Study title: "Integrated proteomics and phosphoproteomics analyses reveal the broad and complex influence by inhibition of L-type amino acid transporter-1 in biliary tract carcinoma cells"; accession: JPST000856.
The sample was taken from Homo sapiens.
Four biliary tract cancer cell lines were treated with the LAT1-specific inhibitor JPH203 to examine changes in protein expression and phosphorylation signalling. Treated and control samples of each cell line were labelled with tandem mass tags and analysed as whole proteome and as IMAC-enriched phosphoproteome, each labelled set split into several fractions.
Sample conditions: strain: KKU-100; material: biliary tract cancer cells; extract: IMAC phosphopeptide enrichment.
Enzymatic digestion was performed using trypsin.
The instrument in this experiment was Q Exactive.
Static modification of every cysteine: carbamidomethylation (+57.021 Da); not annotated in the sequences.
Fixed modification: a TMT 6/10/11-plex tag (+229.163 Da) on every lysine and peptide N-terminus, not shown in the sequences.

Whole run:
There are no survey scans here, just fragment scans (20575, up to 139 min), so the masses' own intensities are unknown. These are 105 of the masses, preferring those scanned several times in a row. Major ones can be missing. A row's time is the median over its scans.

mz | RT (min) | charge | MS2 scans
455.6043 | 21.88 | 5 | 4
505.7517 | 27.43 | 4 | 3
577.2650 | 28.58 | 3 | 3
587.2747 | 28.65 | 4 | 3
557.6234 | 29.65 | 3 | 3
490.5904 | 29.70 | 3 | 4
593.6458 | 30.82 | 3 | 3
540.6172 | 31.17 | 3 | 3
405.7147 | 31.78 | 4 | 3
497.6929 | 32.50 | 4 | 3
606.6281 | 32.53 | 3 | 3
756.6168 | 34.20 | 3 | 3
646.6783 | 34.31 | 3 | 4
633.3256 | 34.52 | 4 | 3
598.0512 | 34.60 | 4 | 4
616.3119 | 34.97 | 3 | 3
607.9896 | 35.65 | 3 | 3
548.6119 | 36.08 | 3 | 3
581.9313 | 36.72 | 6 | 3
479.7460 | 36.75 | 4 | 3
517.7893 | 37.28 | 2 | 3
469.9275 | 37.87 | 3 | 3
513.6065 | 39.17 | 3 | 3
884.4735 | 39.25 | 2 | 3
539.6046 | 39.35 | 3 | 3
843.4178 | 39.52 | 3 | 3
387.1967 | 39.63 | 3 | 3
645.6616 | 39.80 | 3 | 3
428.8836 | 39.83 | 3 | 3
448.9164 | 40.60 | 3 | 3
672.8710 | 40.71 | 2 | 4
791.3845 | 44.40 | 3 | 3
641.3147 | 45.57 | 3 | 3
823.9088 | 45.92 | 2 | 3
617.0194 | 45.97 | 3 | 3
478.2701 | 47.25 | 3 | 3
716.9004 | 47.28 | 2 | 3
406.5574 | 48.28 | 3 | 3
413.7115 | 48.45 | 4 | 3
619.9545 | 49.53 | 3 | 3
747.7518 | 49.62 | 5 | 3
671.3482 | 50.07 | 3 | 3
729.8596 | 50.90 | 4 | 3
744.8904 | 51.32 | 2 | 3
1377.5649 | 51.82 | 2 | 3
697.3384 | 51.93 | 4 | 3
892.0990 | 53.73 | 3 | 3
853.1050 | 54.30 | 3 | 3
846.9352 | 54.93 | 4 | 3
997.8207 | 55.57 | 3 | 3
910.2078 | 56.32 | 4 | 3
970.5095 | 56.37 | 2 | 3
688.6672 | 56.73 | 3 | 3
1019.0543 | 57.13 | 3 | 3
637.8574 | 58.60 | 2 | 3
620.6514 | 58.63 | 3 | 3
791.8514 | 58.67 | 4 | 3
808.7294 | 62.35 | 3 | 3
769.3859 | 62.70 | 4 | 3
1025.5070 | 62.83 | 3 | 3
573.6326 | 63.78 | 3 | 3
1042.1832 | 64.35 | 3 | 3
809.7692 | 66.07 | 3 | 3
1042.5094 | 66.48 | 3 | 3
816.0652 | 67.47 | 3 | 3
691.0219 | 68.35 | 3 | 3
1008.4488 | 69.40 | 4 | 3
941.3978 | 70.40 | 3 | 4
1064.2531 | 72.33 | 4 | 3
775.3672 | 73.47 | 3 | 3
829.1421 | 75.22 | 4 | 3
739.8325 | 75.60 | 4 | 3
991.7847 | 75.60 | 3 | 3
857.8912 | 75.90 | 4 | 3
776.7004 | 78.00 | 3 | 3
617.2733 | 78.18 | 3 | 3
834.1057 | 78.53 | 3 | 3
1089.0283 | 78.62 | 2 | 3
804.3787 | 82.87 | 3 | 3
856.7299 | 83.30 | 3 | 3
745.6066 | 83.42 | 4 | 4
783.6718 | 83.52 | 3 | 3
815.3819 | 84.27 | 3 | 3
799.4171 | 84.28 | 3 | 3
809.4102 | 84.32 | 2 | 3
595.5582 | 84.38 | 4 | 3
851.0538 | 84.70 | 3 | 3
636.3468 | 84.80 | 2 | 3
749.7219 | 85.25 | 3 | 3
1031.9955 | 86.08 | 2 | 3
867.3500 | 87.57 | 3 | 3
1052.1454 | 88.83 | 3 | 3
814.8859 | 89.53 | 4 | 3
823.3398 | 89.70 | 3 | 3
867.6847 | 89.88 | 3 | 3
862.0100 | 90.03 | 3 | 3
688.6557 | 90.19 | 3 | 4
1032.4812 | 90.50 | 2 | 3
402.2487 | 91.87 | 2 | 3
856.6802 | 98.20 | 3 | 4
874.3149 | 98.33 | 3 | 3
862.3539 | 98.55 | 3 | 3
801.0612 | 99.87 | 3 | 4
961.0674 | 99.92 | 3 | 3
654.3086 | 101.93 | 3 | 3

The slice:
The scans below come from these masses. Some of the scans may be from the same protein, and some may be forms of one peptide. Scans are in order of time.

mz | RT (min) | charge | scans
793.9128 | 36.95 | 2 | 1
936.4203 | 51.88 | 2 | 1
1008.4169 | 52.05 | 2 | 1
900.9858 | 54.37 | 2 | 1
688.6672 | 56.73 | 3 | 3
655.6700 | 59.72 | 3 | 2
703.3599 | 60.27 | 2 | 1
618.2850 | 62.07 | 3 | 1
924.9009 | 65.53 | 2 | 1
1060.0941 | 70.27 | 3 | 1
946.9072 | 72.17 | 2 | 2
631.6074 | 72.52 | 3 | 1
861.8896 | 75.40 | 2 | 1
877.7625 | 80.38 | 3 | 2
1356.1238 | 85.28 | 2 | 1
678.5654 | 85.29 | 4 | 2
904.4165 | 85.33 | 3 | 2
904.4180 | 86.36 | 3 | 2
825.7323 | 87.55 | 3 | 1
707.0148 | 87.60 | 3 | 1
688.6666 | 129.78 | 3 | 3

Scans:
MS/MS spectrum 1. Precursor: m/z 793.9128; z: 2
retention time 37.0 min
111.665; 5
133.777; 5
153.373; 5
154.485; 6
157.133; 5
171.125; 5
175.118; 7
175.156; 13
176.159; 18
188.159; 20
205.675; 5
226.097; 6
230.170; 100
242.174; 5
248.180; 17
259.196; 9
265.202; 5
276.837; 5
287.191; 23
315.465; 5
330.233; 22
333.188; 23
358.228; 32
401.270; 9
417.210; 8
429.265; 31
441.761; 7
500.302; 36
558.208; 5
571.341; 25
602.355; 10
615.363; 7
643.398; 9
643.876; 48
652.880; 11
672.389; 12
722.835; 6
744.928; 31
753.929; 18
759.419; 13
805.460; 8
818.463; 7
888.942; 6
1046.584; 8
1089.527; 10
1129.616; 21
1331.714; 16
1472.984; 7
Peak assignments: 230.170 -> intact tag, 259.196 -> a1, 287.191 -> b1, 330.233 -> a2, 358.228 -> b2, 401.270 -> a3, 429.265 -> b3, 500.302 -> b4, 571.341 -> b5, 602.355 -> b9++, 643.398 -> y4-H3PO4, 643.876 -> b10-H3PO4++, 672.389 -> b6, 744.928 -> prec-H3PO4++, 759.419 -> b7
Candidate sequences:
* GAAAATSSKT[+79.9663]PS [80%]
* GAAAATSSKTPS[+79.9663] [20%]
Protein: Leydig cell tumor 10 kDa protein homolog (C19orf53, Q9UNZ5)

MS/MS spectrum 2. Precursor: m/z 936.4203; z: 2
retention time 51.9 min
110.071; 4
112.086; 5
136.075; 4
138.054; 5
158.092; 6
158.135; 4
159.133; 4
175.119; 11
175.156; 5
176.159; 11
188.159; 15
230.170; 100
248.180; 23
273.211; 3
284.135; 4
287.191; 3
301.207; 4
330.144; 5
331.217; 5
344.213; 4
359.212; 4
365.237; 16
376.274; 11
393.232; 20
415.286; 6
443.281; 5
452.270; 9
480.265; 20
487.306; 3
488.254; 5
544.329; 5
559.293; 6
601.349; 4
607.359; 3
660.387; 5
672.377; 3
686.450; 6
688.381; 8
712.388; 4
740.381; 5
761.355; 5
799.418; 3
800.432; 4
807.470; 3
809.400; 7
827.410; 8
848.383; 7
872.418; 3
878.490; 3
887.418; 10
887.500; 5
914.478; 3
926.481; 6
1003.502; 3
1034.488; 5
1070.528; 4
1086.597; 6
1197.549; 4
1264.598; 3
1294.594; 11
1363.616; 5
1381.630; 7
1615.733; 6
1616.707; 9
Peak assignments: 112.086 -> imm(R-NH3), 136.075 -> imm(Y), 158.092 -> y1-NH3, 175.119 -> y1, 230.170 -> intact tag, 365.237 -> a1, 393.232 -> b1, 452.270 -> a2, 480.265 -> b2, 712.388 -> a4, 740.381 -> b4, 761.355 -> y9-H3PO4, 799.418 -> a5, 809.400 -> b5-H2O, 827.410 -> b5, 848.383 -> y10-H3PO4, 926.481 -> b6, 1034.488 -> y12-H3PO4, 1070.528 -> b8, 1197.549 -> y13-H3PO4, 1294.594 -> y14-H3PO4, 1381.630 -> y15-H3PO4
Candidate sequences:
* YSPYSVSGSGS[+79.9663]TAGSR [30%]
* YSPYSVSGSGSTAGS[+79.9663]R [30%]
* YSPYSVSGS[+79.9663]GSTAGSR [20%]
* YSPYSVSGSGST[+79.9663]AGSR [20%]
Protein: Plectin (PLEC, Q15149)

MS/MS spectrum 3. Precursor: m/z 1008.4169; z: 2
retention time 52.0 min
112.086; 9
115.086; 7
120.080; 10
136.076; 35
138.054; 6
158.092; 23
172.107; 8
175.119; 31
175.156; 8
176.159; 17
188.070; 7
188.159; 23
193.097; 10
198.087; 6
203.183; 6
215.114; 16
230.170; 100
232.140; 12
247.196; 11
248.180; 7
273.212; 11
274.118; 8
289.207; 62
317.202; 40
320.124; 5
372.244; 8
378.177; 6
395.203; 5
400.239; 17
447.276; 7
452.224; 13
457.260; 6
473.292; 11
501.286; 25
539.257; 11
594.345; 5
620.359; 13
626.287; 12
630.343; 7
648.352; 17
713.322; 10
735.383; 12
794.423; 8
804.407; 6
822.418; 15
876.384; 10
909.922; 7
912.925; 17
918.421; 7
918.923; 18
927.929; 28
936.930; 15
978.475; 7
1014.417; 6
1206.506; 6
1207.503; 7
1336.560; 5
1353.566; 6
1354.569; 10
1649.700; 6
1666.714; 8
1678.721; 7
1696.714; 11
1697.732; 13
Peak assignments: 112.086 -> imm(R-NH3), 120.080 -> imm(F), 136.076 -> imm(Y), 158.092 -> y1-NH3, 175.119 -> y1, 215.114 -> y2-NH3, 230.170 -> intact tag, 232.140 -> y2, 289.207 -> a1, 317.202 -> b1, 378.177 -> y3-NH3, 395.203 -> y3, 400.239 -> b2-CH4SO, 452.224 -> y4, 501.286 -> b3-CH4SO, 539.257 -> y5, 626.287 -> y6, 648.352 -> b4-CH4SO, 713.322 -> y7, 876.384 -> y8, 1206.506 -> y12-H3PO4, 1207.503 -> y12-H3PO4 13C, 1353.566 -> y13-H3PO4
Candidate sequences:
* SM[+15.9949]TFS[+79.9663]SSSYSSSGYGR [40%]
* SM[+15.9949]TFSS[+79.9663]SSYSSSGYGR [25%]
* SM[+15.9949]TFSSS[+79.9663]SYSSSGYGR [15%]
* SM[+15.9949]TFSSSS[+79.9663]YSSSGYGR [15%]
Protein: Plectin (PLEC, Q15149)

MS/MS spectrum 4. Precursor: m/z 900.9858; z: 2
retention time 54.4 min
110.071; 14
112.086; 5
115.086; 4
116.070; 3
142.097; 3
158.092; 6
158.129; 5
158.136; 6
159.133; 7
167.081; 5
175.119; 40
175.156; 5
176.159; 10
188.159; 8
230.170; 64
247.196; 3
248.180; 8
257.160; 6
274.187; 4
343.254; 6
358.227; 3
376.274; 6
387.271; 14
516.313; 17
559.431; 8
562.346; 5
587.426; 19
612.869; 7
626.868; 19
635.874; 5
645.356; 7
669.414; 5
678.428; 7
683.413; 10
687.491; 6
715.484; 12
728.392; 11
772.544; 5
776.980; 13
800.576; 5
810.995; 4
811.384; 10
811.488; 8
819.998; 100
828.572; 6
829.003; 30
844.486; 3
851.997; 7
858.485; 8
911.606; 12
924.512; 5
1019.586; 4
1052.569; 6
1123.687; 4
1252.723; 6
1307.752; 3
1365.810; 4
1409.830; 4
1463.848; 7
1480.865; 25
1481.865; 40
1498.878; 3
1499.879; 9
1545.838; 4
Peak assignments: 112.086 -> imm(R-NH3), 158.092 -> y1-NH3, 175.119 -> y1, 230.170 -> intact tag, 257.160 -> y2-NH3, 274.187 -> y2, 387.271 -> y3, 516.313 -> y4, 559.431 -> a1, 587.426 -> b1, 645.356 -> y5, 687.491 -> a2, 715.484 -> b2, 728.392 -> y6-CH4SO, 800.576 -> a3, 828.572 -> b3, 851.997 -> prec-H3PO4++, 911.606 -> b4-H3PO4
Candidate sequences:
* KQIT[+79.9663]M[+15.9949]EELVR [99%]
Protein: Plectin (PLEC, Q15149)

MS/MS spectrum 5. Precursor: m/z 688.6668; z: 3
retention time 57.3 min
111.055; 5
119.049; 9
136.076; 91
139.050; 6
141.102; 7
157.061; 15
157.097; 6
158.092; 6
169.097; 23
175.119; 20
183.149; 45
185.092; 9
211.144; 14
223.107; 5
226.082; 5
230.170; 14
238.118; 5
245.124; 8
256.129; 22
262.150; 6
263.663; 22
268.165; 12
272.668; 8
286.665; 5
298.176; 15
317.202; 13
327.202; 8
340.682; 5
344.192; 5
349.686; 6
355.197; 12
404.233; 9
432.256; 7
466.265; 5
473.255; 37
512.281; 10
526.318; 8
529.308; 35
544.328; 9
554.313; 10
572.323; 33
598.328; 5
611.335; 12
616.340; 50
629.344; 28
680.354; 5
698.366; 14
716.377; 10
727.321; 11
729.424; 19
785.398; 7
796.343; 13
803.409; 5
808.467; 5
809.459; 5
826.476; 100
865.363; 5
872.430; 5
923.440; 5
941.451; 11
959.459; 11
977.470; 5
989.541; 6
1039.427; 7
Peak assignments: 136.076 -> imm(Y), 141.102 -> int(PA-CO), 157.097 -> int(VG), 158.092 -> y1-NH3, 169.097 -> int(PA), 175.119 -> y1, 183.149 -> int(PI-CO), 185.092 -> int(SP), 211.144 -> int(PI), 230.170 -> intact tag, 238.118 -> int(SPA-H2O), 245.124 -> y2-NH3, 256.129 -> int(SPA), 262.150 -> y2, 268.165 -> int(PAV), 298.176 -> int(PIS), 317.202 -> b1, 344.192 -> y3-NH3, 355.197 -> int(SPAV), 404.233 -> b2, 432.256 -> y4, 466.265 -> int(PISPA), 473.255 -> b3-H3PO4, 512.281 -> y5-NH3, 529.308 -> y5, 572.323 -> b4-H3PO4, 598.328 -> y6-H2O, 616.340 -> y6, 629.344 -> b5-H3PO4, 716.377 -> b6-H3PO4, 727.321 -> b5, 729.424 -> y7, 796.343 -> b6-H2O, 803.409 -> b7-H3PO4, 808.467 -> y8-H2O, 826.476 -> y8, 977.470 -> b9-H3PO4, 989.541 -> y9
Candidate sequences:
* SSS[+79.9663]VGSSSSYPISPAVSR [95%]
Protein: Plectin (PLEC, Q15149)

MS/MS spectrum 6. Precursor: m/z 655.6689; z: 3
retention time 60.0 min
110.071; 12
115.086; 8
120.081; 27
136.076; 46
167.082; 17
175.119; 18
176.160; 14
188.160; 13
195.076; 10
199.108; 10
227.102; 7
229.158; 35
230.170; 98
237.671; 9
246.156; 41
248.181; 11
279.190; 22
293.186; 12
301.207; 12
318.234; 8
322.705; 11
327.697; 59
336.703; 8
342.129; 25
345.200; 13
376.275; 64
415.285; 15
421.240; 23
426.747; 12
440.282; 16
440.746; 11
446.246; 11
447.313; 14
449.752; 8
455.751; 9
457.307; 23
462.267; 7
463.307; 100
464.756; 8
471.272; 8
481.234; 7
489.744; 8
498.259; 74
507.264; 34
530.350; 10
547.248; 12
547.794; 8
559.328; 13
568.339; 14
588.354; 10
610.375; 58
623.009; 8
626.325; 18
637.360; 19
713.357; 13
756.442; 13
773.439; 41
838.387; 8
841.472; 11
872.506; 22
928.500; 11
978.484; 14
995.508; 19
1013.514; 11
Peak assignments: 120.081 -> imm(F), 136.076 -> imm(Y), 199.108 -> int(PE-CO), 227.102 -> int(PE), 229.158 -> b2++, 230.170 -> intact tag, 293.186 -> b3++, 301.207 -> b1, 327.697 -> b4-H3PO4++, 342.129 -> int(PED), 376.275 -> y1, 440.282 -> b2-NH3, 440.746 -> b6-H3PO4++, 457.307 -> b2, 463.307 -> y2, 498.259 -> b7-H3PO4++, 547.248 -> b7++, 547.794 -> b8-H3PO4++, 568.339 -> b3-NH3, 610.375 -> y3, 623.009 -> prec-H3PO4+++, 773.439 -> y4, 872.506 -> y5, 995.508 -> b7-H3PO4
Candidate sequences:
* ARQS[+79.9663]PEDVYFSK [99%]
Protein: Ephrin type-A receptor 2 (EPHA2, P29317)

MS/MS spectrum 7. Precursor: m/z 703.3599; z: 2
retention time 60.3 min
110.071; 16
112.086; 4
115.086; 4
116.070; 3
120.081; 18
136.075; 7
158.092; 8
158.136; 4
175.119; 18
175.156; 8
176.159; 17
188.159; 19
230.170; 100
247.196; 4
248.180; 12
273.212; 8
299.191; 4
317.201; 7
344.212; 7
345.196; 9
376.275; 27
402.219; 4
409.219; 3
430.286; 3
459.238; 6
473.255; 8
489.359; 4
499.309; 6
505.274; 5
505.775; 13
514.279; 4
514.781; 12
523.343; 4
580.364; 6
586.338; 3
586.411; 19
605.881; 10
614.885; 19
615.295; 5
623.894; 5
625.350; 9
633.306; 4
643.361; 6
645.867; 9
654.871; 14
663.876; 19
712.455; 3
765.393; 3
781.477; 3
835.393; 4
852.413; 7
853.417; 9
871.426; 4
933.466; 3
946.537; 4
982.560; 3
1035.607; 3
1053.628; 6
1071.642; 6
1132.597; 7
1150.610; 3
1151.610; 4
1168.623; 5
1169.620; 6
Peak assignments: 120.081 -> imm(F), 230.170 -> intact tag, 317.201 -> a1, 345.196 -> b1, 376.275 -> y1, 402.219 -> b2, 459.238 -> b3, 523.343 -> y2, 580.364 -> y3, 615.295 -> b5-H3PO4
Candidate sequences:
* DGGS[+79.9663]SLGFK [45%]
* DGGSS[+79.9663]LGFK [45%]
Protein: Insulin receptor (INSR, P06213)

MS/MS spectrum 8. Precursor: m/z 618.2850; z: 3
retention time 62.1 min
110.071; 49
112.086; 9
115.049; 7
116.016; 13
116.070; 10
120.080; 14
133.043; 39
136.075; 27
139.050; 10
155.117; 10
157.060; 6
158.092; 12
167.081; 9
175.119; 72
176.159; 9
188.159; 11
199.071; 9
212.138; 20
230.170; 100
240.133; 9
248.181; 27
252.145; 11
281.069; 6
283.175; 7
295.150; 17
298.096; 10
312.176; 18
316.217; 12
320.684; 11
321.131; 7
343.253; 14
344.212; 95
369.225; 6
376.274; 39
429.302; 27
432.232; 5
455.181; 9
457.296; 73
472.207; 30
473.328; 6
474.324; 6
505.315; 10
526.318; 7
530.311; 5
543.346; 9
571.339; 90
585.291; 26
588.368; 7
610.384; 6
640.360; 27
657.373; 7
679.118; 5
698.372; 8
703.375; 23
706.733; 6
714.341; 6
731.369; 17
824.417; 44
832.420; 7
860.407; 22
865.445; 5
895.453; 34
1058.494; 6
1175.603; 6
Peak assignments: 110.071 -> imm(H), 112.086 -> imm(R-NH3), 133.043 -> imm(C(cam)), 158.092 -> y1-NH3, 175.119 -> y1, 230.170 -> intact tag, 295.150 -> y2-NH3, 298.096 -> int(CH), 312.176 -> y2, 316.217 -> a1, 344.212 -> b1, 429.302 -> a2, 455.181 -> y3-NH3, 457.296 -> b2, 472.207 -> y3, 543.346 -> a3, 571.339 -> b3, 585.291 -> y4, 698.372 -> y5, 703.375 -> a4, 714.341 -> b4-NH3, 731.369 -> b4, 824.417 -> y7-H3PO4, 832.420 -> a5, 860.407 -> b5, 895.453 -> y8-H3PO4
Candidate sequences:
* NLNCEAGS[+79.9663]LLCHR [99%]
Protein: Dual specificity testis-specific protein kinase 1 (TESK1, Q15569)

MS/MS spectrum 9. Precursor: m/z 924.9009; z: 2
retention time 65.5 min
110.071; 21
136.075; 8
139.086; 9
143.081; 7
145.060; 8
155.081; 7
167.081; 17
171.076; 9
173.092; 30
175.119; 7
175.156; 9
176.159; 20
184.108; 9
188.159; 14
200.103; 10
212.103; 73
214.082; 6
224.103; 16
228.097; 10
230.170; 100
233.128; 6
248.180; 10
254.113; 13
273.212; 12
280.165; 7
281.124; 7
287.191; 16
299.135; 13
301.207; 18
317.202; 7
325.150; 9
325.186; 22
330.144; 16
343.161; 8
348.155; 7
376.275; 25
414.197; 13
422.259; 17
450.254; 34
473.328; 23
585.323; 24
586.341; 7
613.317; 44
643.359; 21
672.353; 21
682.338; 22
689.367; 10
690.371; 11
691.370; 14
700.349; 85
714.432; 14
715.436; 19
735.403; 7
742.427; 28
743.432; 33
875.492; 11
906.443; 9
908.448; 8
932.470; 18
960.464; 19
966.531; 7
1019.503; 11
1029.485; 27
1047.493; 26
Peak assignments: 136.075 -> imm(Y), 230.170 -> intact tag, 287.191 -> b1, 330.144 -> int(YSP-H2O), 348.155 -> int(YSP), 422.259 -> a2, 450.254 -> b2, 585.323 -> a3, 613.317 -> b3, 672.353 -> a4, 682.338 -> b4-H2O, 700.349 -> b4, 932.470 -> a6, 960.464 -> b6, 1019.503 -> a7, 1029.485 -> b7-H2O, 1047.493 -> b7
Candidate sequences:
* GYYSPYSVS[+79.9663]GSGSTAG [40%]
* GYYSPYSVSGS[+79.9663]GSTAG [15%]
* GYYSPYSVSGSGS[+79.9663]TAG [10%]
Protein: Plectin (PLEC, Q15149), if the peptide is right

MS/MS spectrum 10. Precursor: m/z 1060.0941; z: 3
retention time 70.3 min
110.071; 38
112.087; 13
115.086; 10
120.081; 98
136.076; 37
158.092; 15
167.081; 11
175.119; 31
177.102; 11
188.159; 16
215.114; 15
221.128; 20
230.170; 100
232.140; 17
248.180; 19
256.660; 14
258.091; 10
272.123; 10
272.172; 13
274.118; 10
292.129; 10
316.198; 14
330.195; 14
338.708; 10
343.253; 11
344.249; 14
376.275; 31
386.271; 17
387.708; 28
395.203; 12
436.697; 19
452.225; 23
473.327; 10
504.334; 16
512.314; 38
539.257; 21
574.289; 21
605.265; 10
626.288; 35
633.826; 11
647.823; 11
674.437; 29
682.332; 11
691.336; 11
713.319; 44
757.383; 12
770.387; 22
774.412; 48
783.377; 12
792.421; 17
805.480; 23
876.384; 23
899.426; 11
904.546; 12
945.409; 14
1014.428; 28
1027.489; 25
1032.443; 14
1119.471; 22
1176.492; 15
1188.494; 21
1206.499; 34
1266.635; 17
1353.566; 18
Peak assignments: 112.087 -> imm(R-NH3), 120.081 -> imm(F), 136.076 -> imm(Y), 158.092 -> y1-NH3, 175.119 -> y1, 215.114 -> y2-NH3, 230.170 -> intact tag, 232.140 -> y2, 256.660 -> b3-H3PO4++, 274.118 -> int(SGF-H2O), 292.129 -> int(SGF), 330.195 -> b4-H3PO4++, 386.271 -> b1, 387.708 -> b5-H3PO4++, 395.203 -> y3, 436.697 -> b5++, 452.225 -> y4, 512.314 -> b3-H3PO4, 539.257 -> y5, 574.289 -> b10-H3PO4++, 626.288 -> y6, 647.823 -> b11-H3PO4++, 691.336 -> b12-H3PO4++, 713.319 -> y7, 774.412 -> b5-H3PO4, 876.384 -> y8, 945.409 -> y9-H3PO4, 1032.443 -> y10-H3PO4, 1119.471 -> y11-H3PO4, 1206.499 -> y12-H3PO4, 1353.566 -> y13-H3PO4
Candidate sequences:
* RGS[+79.9663]FDATGSGFSM[+15.9949]TFSSSS[+79.9663]YSSSGYGR [90%]
* RGS[+79.9663]FDATGSGFSM[+15.9949]TFSSS[+79.9663]SYSSSGYGR [5%]
Protein: Plectin (PLEC, Q15149)

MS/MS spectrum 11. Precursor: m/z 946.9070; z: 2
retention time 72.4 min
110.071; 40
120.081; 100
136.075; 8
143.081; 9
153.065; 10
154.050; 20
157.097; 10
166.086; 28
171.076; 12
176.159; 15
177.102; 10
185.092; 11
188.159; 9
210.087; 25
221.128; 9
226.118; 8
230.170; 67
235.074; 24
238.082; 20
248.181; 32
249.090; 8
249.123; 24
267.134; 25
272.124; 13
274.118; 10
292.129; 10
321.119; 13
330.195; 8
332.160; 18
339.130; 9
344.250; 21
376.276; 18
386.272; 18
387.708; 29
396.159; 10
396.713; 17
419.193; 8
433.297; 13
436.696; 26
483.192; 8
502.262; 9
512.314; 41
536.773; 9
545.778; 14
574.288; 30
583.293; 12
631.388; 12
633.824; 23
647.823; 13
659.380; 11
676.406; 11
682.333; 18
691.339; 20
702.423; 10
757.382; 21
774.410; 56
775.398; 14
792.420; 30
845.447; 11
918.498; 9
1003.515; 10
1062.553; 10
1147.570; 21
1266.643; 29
Peak assignments: 120.081 -> imm(F), 166.086 -> y1, 230.170 -> intact tag, 249.123 -> y2-H2O, 267.134 -> y2, 274.118 -> int(SGF-H2O), 292.129 -> int(SGF), 386.272 -> b1, 396.159 -> y3-H2O, 483.192 -> y4-H2O, 502.262 -> b8-H3PO4++, 512.314 -> b3-H3PO4, 545.778 -> b9-H3PO4++, 574.288 -> b10-H3PO4++, 647.823 -> b11-H3PO4++, 659.380 -> b4-H3PO4, 691.339 -> b12-H3PO4++, 774.410 -> b5-H3PO4, 845.447 -> b6-H3PO4, 1003.515 -> b8-H3PO4, 1147.570 -> b10-H3PO4
Candidate sequences:
* RGS[+79.9663]FDATGSGFSM[+15.9949]TF [99%]
Protein: Plectin (PLEC, Q15149)

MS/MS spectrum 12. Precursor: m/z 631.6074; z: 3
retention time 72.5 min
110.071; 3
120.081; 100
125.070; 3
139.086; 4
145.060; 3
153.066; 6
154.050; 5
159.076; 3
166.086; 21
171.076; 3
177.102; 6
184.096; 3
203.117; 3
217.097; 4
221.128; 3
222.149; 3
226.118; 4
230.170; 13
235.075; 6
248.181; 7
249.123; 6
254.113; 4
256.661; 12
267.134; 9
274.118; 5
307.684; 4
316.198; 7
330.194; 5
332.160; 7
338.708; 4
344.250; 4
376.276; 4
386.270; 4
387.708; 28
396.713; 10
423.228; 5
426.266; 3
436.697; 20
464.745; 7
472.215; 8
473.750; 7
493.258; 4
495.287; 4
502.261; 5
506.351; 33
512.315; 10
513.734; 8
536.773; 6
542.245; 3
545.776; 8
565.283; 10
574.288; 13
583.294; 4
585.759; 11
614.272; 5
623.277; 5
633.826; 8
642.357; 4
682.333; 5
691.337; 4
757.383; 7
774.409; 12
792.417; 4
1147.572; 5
Same neutral mass as scan 11, at another charge and at about the same time. Recurring here: that scan's b1, y1 and y2.
Peak assignments: 120.081 -> imm(F), 145.060 -> int(GS), 159.076 -> int(TG), 166.086 -> y1, 222.149 -> b2++, 230.170 -> intact tag, 235.075 -> int(SM[+15.9949]), 249.123 -> y2-H2O, 256.661 -> b3-H3PO4++, 267.134 -> y2, 330.194 -> b4-H3PO4++, 386.270 -> b1, 387.708 -> b5-H3PO4++, 423.228 -> b6-H3PO4++, 426.266 -> b2-NH3, 436.697 -> b5++, 472.215 -> b6++, 473.750 -> b7-H3PO4++, 502.261 -> b8-H3PO4++, 512.315 -> b3-H3PO4, 513.734 -> b7-H2O++, 542.245 -> b8-H2O++, 545.776 -> b9-H3PO4++, 574.288 -> b10-H3PO4++, 585.759 -> b9-H2O++, 614.272 -> b10-H2O++, 623.277 -> b10++, 691.337 -> b12-H3PO4++, 774.409 -> b5-H3PO4, 1147.572 -> b10-H3PO4
Candidate sequences:
* RGS[+79.9663]FDATGSGFSM[+15.9949]TF [99%]
Protein: Plectin (PLEC, Q15149)

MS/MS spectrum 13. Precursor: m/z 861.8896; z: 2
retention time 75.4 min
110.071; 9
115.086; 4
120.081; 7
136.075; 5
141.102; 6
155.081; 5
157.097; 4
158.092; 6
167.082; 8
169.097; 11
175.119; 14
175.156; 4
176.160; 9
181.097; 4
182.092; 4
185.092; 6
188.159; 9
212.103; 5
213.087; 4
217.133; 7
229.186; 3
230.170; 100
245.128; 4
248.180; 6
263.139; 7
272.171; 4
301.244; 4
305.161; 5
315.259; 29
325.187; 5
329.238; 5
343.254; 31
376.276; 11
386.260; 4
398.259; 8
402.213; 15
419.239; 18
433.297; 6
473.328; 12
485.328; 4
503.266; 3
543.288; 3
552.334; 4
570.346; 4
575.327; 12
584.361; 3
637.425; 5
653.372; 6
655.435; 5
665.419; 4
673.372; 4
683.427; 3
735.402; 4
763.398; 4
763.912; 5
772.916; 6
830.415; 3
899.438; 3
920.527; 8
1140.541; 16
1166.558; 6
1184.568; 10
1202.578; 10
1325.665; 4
Peak assignments: 120.081 -> imm(F), 158.092 -> y1-NH3, 175.119 -> y1, 230.170 -> intact tag, 305.161 -> y2-NH3, 315.259 -> a1, 343.254 -> b1, 402.213 -> y3-NH3, 419.239 -> y3, 575.327 -> y5, 830.415 -> y8-H3PO4
Candidate sequences:
* LPS[+79.9663]TSGS[+79.9663]EGVPFR [30%]
* LPSTS[+79.9663]GS[+79.9663]EGVPFR [15%]
* LPS[+79.9663]TS[+79.9663]GSEGVPFR [15%]
* LPST[+79.9663]SGS[+79.9663]EGVPFR [10%]
Protein: Ephrin type-A receptor 2 (EPHA2, P29317), if the peptide is right

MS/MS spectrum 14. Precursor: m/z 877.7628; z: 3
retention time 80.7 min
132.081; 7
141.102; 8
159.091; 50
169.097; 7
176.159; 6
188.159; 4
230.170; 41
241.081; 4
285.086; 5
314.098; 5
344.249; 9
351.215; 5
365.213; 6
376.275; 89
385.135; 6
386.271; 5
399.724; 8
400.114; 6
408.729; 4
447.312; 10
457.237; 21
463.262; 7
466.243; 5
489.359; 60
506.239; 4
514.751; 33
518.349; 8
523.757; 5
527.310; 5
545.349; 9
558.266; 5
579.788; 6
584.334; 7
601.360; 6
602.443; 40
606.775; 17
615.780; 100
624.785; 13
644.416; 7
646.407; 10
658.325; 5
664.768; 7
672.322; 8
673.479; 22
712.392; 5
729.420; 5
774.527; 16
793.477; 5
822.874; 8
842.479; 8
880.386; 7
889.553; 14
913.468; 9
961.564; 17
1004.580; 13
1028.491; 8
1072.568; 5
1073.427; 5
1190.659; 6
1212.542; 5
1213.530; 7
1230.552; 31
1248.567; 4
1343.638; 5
Peak assignments: 159.091 -> imm(W), 230.170 -> intact tag, 365.213 -> b5++, 376.275 -> y1, 386.271 -> b1, 399.724 -> b6-H3PO4++, 457.237 -> b7-H3PO4++, 489.359 -> y2, 514.751 -> b8-H3PO4++, 527.310 -> b3-NH3, 558.266 -> b9-H3PO4++, 584.334 -> b4-NH3, 601.360 -> b4, 602.443 -> y3, 615.780 -> b10-H3PO4++, 664.768 -> b10++, 672.322 -> b11-H3PO4++, 673.479 -> y4, 712.392 -> b5-NH3, 729.420 -> b5, 774.527 -> y5, 822.874 -> b13-H3PO4++, 880.386 -> b14-H3PO4++, 889.553 -> y6, 913.468 -> b7-H3PO4, 1004.580 -> y7, 1028.491 -> b8-H3PO4, 1190.659 -> y8, 1230.552 -> b10-H3PO4, 1343.638 -> b11-H3PO4
Candidate sequences:
* RGTGQS[+79.9663]DDSDIWDDTALIK [98%]
Protein: Survival motor neuron protein (SMN1, Q16637)

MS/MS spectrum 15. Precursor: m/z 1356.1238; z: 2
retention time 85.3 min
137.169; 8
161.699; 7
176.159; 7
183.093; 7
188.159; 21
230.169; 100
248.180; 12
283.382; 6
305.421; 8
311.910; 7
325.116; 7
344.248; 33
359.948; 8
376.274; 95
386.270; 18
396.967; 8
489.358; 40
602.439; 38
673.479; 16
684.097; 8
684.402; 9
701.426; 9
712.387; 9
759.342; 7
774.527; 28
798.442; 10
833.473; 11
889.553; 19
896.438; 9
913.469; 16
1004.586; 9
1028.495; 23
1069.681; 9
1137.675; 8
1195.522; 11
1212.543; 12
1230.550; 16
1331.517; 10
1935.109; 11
Against scan 14, this peptide measures about 79.97 Da heavier. The peaks in common include scan 14's b1, y1, y2, y3, y4, y5, y6 and y7.
Peak assignments: 230.169 -> intact tag, 376.274 -> y1, 386.270 -> b1, 489.358 -> y2, 602.439 -> y3, 673.479 -> y4, 712.387 -> b5-NH3, 774.527 -> y5, 798.442 -> b6-H3PO4, 889.553 -> y6, 913.469 -> b7-H3PO4, 1004.586 -> y7, 1028.495 -> b8-H3PO4
Candidate sequences:
* RGTGQS[+79.9663]DDS[+79.9663]DIWDDTALIK [75%]
* RGT[+79.9663]GQSDDS[+79.9663]DIWDDTALIK [25%]
Protein: Survival motor neuron protein (SMN1, Q16637)

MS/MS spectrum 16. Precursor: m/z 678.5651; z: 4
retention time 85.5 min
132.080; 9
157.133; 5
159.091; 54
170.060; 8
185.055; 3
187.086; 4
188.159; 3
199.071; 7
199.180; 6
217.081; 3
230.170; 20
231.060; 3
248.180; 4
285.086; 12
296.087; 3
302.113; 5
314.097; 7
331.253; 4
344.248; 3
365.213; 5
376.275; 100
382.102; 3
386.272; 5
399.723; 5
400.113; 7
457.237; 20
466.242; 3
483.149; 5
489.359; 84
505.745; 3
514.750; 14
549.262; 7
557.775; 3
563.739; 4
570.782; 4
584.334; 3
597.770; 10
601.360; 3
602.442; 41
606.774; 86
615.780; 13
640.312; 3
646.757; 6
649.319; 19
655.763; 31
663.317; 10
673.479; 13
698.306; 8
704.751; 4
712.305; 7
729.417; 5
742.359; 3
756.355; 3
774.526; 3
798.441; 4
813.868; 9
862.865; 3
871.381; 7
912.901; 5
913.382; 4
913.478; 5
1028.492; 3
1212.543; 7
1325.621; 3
Relative to scan 14, the neutral mass is about 79.96 Da heavier. Recurring here: that scan's b4, b5, b5++, y1, y2, y3, y4 and y5. Shifted by that mass, divided by the ion's charge: that scan's b10++ to 704.751.
Peak assignments: 159.091 -> imm(W), 199.071 -> int(DT-H2O), 217.081 -> int(DT), 230.170 -> intact tag, 231.060 -> int(DD), 302.113 -> int(WD), 365.213 -> b5++, 376.275 -> y1, 386.272 -> b1, 399.723 -> b6-H3PO4++, 457.237 -> b7-H3PO4++, 489.359 -> y2, 514.750 -> b8-H3PO4++, 563.739 -> b8++, 584.334 -> b4-NH3, 601.360 -> b4, 602.442 -> y3, 655.763 -> b10-H3PO4++, 673.479 -> y4, 704.751 -> b10++, 712.305 -> b11-H3PO4++, 729.417 -> b5, 774.526 -> y5, 798.441 -> b6-H3PO4, 862.865 -> b13-H3PO4++, 1028.492 -> b8-H3PO4
Candidate sequences:
* RGTGQS[+79.9663]DDS[+79.9663]DIWDDTALIK [99%]
Protein: Survival motor neuron protein (SMN1, Q16637)

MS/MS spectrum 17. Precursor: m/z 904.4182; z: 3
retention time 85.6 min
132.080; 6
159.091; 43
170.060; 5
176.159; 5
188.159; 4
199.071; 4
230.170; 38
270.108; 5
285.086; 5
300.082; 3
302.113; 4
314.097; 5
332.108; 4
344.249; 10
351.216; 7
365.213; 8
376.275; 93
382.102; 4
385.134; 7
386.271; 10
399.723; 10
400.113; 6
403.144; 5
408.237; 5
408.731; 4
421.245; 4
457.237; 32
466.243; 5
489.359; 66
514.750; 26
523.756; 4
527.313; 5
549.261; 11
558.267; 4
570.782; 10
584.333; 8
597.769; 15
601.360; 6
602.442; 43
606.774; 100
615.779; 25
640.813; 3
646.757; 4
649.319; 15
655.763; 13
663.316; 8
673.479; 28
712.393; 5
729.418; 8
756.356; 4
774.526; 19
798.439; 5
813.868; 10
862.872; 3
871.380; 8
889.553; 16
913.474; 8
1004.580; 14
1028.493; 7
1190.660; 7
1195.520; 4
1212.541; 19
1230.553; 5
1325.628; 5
The same neutral mass as scan 16, in a different charge state and at about the same time. The peaks in common include that scan's b4, b5, b5++, y1, y2, y3, y4 and y5.
Peak assignments: 159.091 -> imm(W), 230.170 -> intact tag, 302.113 -> int(WD), 314.097 -> int(DDT-H2O), 332.108 -> int(DDT), 365.213 -> b5++, 376.275 -> y1, 386.271 -> b1, 399.723 -> b6-H3PO4++, 403.144 -> int(DDTA), 457.237 -> b7-H3PO4++, 489.359 -> y2, 514.750 -> b8-H3PO4++, 527.313 -> b3-NH3, 584.333 -> b4-NH3, 601.360 -> b4, 602.442 -> y3, 655.763 -> b10-H3PO4++, 673.479 -> y4, 712.393 -> b5-NH3, 729.418 -> b5, 774.526 -> y5, 798.439 -> b6-H3PO4, 889.553 -> y6, 913.474 -> b7-H3PO4, 1004.580 -> y7, 1028.493 -> b8-H3PO4, 1190.660 -> y8
Candidate sequences:
* RGTGQS[+79.9663]DDS[+79.9663]DIWDDTALIK [99%]
Protein: Survival motor neuron protein (SMN1, Q16637)

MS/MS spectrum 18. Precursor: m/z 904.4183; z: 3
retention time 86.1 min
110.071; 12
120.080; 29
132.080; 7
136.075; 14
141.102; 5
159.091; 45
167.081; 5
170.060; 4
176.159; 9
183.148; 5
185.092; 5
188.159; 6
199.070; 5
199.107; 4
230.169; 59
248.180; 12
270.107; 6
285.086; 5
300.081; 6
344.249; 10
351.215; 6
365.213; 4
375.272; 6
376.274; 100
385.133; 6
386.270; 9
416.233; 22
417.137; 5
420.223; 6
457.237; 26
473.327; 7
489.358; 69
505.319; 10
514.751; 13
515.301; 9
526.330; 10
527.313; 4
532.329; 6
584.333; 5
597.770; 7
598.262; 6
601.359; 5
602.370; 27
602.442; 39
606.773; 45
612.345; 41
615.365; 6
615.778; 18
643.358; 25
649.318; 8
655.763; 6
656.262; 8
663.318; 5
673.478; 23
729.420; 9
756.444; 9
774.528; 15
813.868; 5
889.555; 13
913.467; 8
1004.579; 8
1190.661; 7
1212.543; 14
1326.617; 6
The same precursor as scan 17. Shared peaks include that scan's y1, y2, y3, y4, y5, y6, y7 and y8.
Peak assignments: 159.091 -> imm(W), 230.169 -> intact tag, 365.213 -> b5++, 376.274 -> y1, 386.270 -> b1, 417.137 -> int(WDD), 457.237 -> b7-H3PO4++, 489.358 -> y2, 514.751 -> b8-H3PO4++, 526.330 -> b3-H2O, 527.313 -> b3-NH3, 584.333 -> b4-NH3, 601.359 -> b4, 602.442 -> y3, 655.763 -> b10-H3PO4++, 656.262 -> b10-H3PO4++ 13C, 673.478 -> y4, 729.420 -> b5, 774.528 -> y5, 889.555 -> y6, 913.467 -> b7-H3PO4, 1004.579 -> y7, 1190.661 -> y8
Candidate sequences:
* RGTGQS[+79.9663]DDS[+79.9663]DIWDDTALIK [99%]
Protein: Survival motor neuron protein (SMN1, Q16637)

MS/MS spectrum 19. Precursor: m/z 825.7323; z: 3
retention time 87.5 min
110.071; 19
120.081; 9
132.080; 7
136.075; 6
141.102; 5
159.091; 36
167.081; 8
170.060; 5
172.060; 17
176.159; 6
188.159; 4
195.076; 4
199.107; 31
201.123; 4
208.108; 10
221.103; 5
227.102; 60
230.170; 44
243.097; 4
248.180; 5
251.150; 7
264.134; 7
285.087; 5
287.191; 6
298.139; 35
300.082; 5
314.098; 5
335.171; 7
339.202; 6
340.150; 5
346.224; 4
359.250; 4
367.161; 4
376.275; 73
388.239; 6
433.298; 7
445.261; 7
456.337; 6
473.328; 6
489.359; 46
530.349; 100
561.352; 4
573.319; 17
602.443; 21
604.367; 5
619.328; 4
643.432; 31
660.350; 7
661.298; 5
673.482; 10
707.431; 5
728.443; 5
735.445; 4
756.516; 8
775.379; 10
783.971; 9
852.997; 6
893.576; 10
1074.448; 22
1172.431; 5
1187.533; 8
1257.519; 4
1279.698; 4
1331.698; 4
Against scan 14, this peptide measures about 156.09 Da lighter. Shared peaks include scan 14's y1, y2, y3 and y4. Shifted by that mass: that scan's b4 to 445.261 (b3 here), b5 to 573.319 (b4 here).
Peak assignments: 159.091 -> imm(W), 230.170 -> intact tag, 287.191 -> b1, 359.250 -> y1-NH3, 376.275 -> y1, 388.239 -> b2, 445.261 -> b3, 489.359 -> y2, 573.319 -> b4, 602.443 -> y3, 660.350 -> b5, 673.482 -> y4, 756.516 -> y5-H2O, 775.379 -> b6, 1074.448 -> b9-H3PO4, 1172.431 -> b9, 1187.533 -> b10-H3PO4
Candidate sequences:
* GTGQSDDS[+79.9663]DIWDDTALIK [85%]
Protein: Survival motor neuron protein (SMN1, Q16637)

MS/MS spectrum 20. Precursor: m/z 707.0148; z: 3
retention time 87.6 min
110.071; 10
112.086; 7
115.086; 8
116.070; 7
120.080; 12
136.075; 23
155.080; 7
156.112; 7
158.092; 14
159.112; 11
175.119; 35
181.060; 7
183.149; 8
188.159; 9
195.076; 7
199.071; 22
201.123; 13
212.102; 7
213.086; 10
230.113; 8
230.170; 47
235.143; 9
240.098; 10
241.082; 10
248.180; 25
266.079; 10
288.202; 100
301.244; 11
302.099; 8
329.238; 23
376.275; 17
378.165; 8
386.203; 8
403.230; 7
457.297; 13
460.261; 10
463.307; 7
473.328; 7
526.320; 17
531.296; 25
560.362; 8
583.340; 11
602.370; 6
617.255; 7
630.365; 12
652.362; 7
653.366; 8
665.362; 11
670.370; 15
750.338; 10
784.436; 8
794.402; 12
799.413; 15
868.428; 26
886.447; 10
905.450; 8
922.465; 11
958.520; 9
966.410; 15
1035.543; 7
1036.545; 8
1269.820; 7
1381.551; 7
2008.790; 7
Peak assignments: 112.086 -> imm(R-NH3), 136.075 -> imm(Y), 158.092 -> y1-NH3, 175.119 -> y1, 230.170 -> intact tag, 288.202 -> y2, 301.244 -> a1, 329.238 -> b1, 378.165 -> int(YVD), 386.203 -> y3-NH3, 403.230 -> y3, 457.297 -> b2, 526.320 -> b3-H3PO4, 583.340 -> b4-H3PO4, 665.362 -> y5, 670.370 -> b5-H3PO4, 750.338 -> b5-H2O, 794.402 -> y6, 799.413 -> b6-H3PO4, 886.447 -> b7-H3PO4, 922.465 -> y7, 966.410 -> b7-H2O, 1035.543 -> y8, 1036.545 -> y8 13C
Candidate sequences:
* VQS[+79.9663]GSESVIQEYVDLR picked at isotope +1 [90%]
* VQSGS[+79.9663]ESVIQEYVDLR picked at isotope +1 [5%]
Protein: Plectin (PLEC, Q15149)

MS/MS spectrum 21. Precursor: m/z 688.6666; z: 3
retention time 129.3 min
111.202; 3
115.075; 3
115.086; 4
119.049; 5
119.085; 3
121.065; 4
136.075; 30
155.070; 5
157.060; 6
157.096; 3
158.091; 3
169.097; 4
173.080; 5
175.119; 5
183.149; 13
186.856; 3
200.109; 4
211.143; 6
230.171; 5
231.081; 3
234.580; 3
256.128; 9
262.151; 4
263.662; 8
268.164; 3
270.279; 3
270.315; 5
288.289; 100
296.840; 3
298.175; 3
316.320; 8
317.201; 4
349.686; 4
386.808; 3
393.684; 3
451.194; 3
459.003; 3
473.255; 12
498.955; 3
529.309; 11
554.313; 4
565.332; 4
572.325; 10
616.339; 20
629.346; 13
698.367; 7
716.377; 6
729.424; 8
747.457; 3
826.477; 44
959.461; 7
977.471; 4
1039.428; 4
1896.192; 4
Same precursor as scan 5, but 72 min later. Recurring here: that scan's b1, y1, y2, y5, y6, y7 and y8.
Peak assignments: 136.075 -> imm(Y), 158.091 -> y1-NH3, 175.119 -> y1, 230.171 -> intact tag, 256.128 -> int(SPA), 262.151 -> y2, 268.164 -> int(PAV), 298.175 -> int(PIS), 317.201 -> b1, 473.255 -> b3-H3PO4, 529.309 -> y5, 565.332 -> int(PISPAV), 572.325 -> b4-H3PO4, 616.339 -> y6, 629.346 -> b5-H3PO4, 716.377 -> b6-H3PO4, 729.424 -> y7, 826.477 -> y8, 977.471 -> b9-H3PO4
Candidate sequences:
* SSS[+79.9663]VGSSSSYPISPAVSR [50%]
* SS[+79.9663]SVGSSSSYPISPAVSR [40%]
Protein: Plectin (PLEC, Q15149)

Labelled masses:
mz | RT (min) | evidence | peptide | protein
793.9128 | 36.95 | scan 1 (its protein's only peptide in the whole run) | GAAAATSSKT[+79.9663]PS (site uncertain) | C19orf53 (rests on one peptide)
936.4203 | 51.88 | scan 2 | YSPYSVSGSGS[+79.9663]TAGSR (site uncertain) | PLEC
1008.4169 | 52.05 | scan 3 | SM[+15.9949]TFS[+79.9663]SSSYSSSGYGR (site uncertain) | PLEC
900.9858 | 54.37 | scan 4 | KQIT[+79.9663]M[+15.9949]EELVR | PLEC
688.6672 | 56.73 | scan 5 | SSS[+79.9663]VGSSSSYPISPAVSR | PLEC
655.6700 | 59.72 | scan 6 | ARQS[+79.9663]PEDVYFSK | EPHA2
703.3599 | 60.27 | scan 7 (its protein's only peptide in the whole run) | DGGS[+79.9663]SLGFK (site uncertain) | INSR (rests on one peptide)
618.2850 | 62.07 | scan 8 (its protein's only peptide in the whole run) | NLNCEAGS[+79.9663]LLCHR | TESK1 (rests on one peptide)
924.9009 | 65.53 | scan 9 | GYYSPYSVS[+79.9663]GSGSTAG (only a guess) | PLEC, if the peptide is right
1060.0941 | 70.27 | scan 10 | RGS[+79.9663]FDATGSGFSM[+15.9949]TFSSSS[+79.9663]YSSSGYGR (site uncertain) | PLEC
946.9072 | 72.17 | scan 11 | RGS[+79.9663]FDATGSGFSM[+15.9949]TF | PLEC
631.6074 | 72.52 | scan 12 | RGS[+79.9663]FDATGSGFSM[+15.9949]TF | PLEC
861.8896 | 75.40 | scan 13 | LPS[+79.9663]TSGS[+79.9663]EGVPFR (only a guess) | EPHA2, if the peptide is right
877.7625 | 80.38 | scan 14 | RGTGQS[+79.9663]DDSDIWDDTALIK | SMN1
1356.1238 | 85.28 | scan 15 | RGTGQS[+79.9663]DDS[+79.9663]DIWDDTALIK (site uncertain) | SMN1
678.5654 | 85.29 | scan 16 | RGTGQS[+79.9663]DDS[+79.9663]DIWDDTALIK | SMN1
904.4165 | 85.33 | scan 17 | RGTGQS[+79.9663]DDS[+79.9663]DIWDDTALIK | SMN1
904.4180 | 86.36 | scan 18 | RGTGQS[+79.9663]DDS[+79.9663]DIWDDTALIK | SMN1
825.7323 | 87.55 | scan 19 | GTGQSDDS[+79.9663]DIWDDTALIK | SMN1
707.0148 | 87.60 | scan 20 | VQS[+79.9663]GSESVIQEYVDLR picked at isotope +1 (site uncertain) | PLEC
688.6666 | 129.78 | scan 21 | SSS[+79.9663]VGSSSSYPISPAVSR (site uncertain) | PLEC

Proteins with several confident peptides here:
- Scans 2, 3, 4, 5, 10, 11, 12, 20 and 21: 7 peptides of Plectin (PLEC, Q15149). These scans cover residues 1442-1457, 4027-4036, 4384-4401, 4612-4627 and 4640-4666 of its 4684 residues. Scan 9 may belong here too.
- Scans 14, 15, 16, 17, 18 and 19: 2 peptides of Survival motor neuron protein (SMN1, Q16637). These scans cover residues 23-41 of its 294 residues.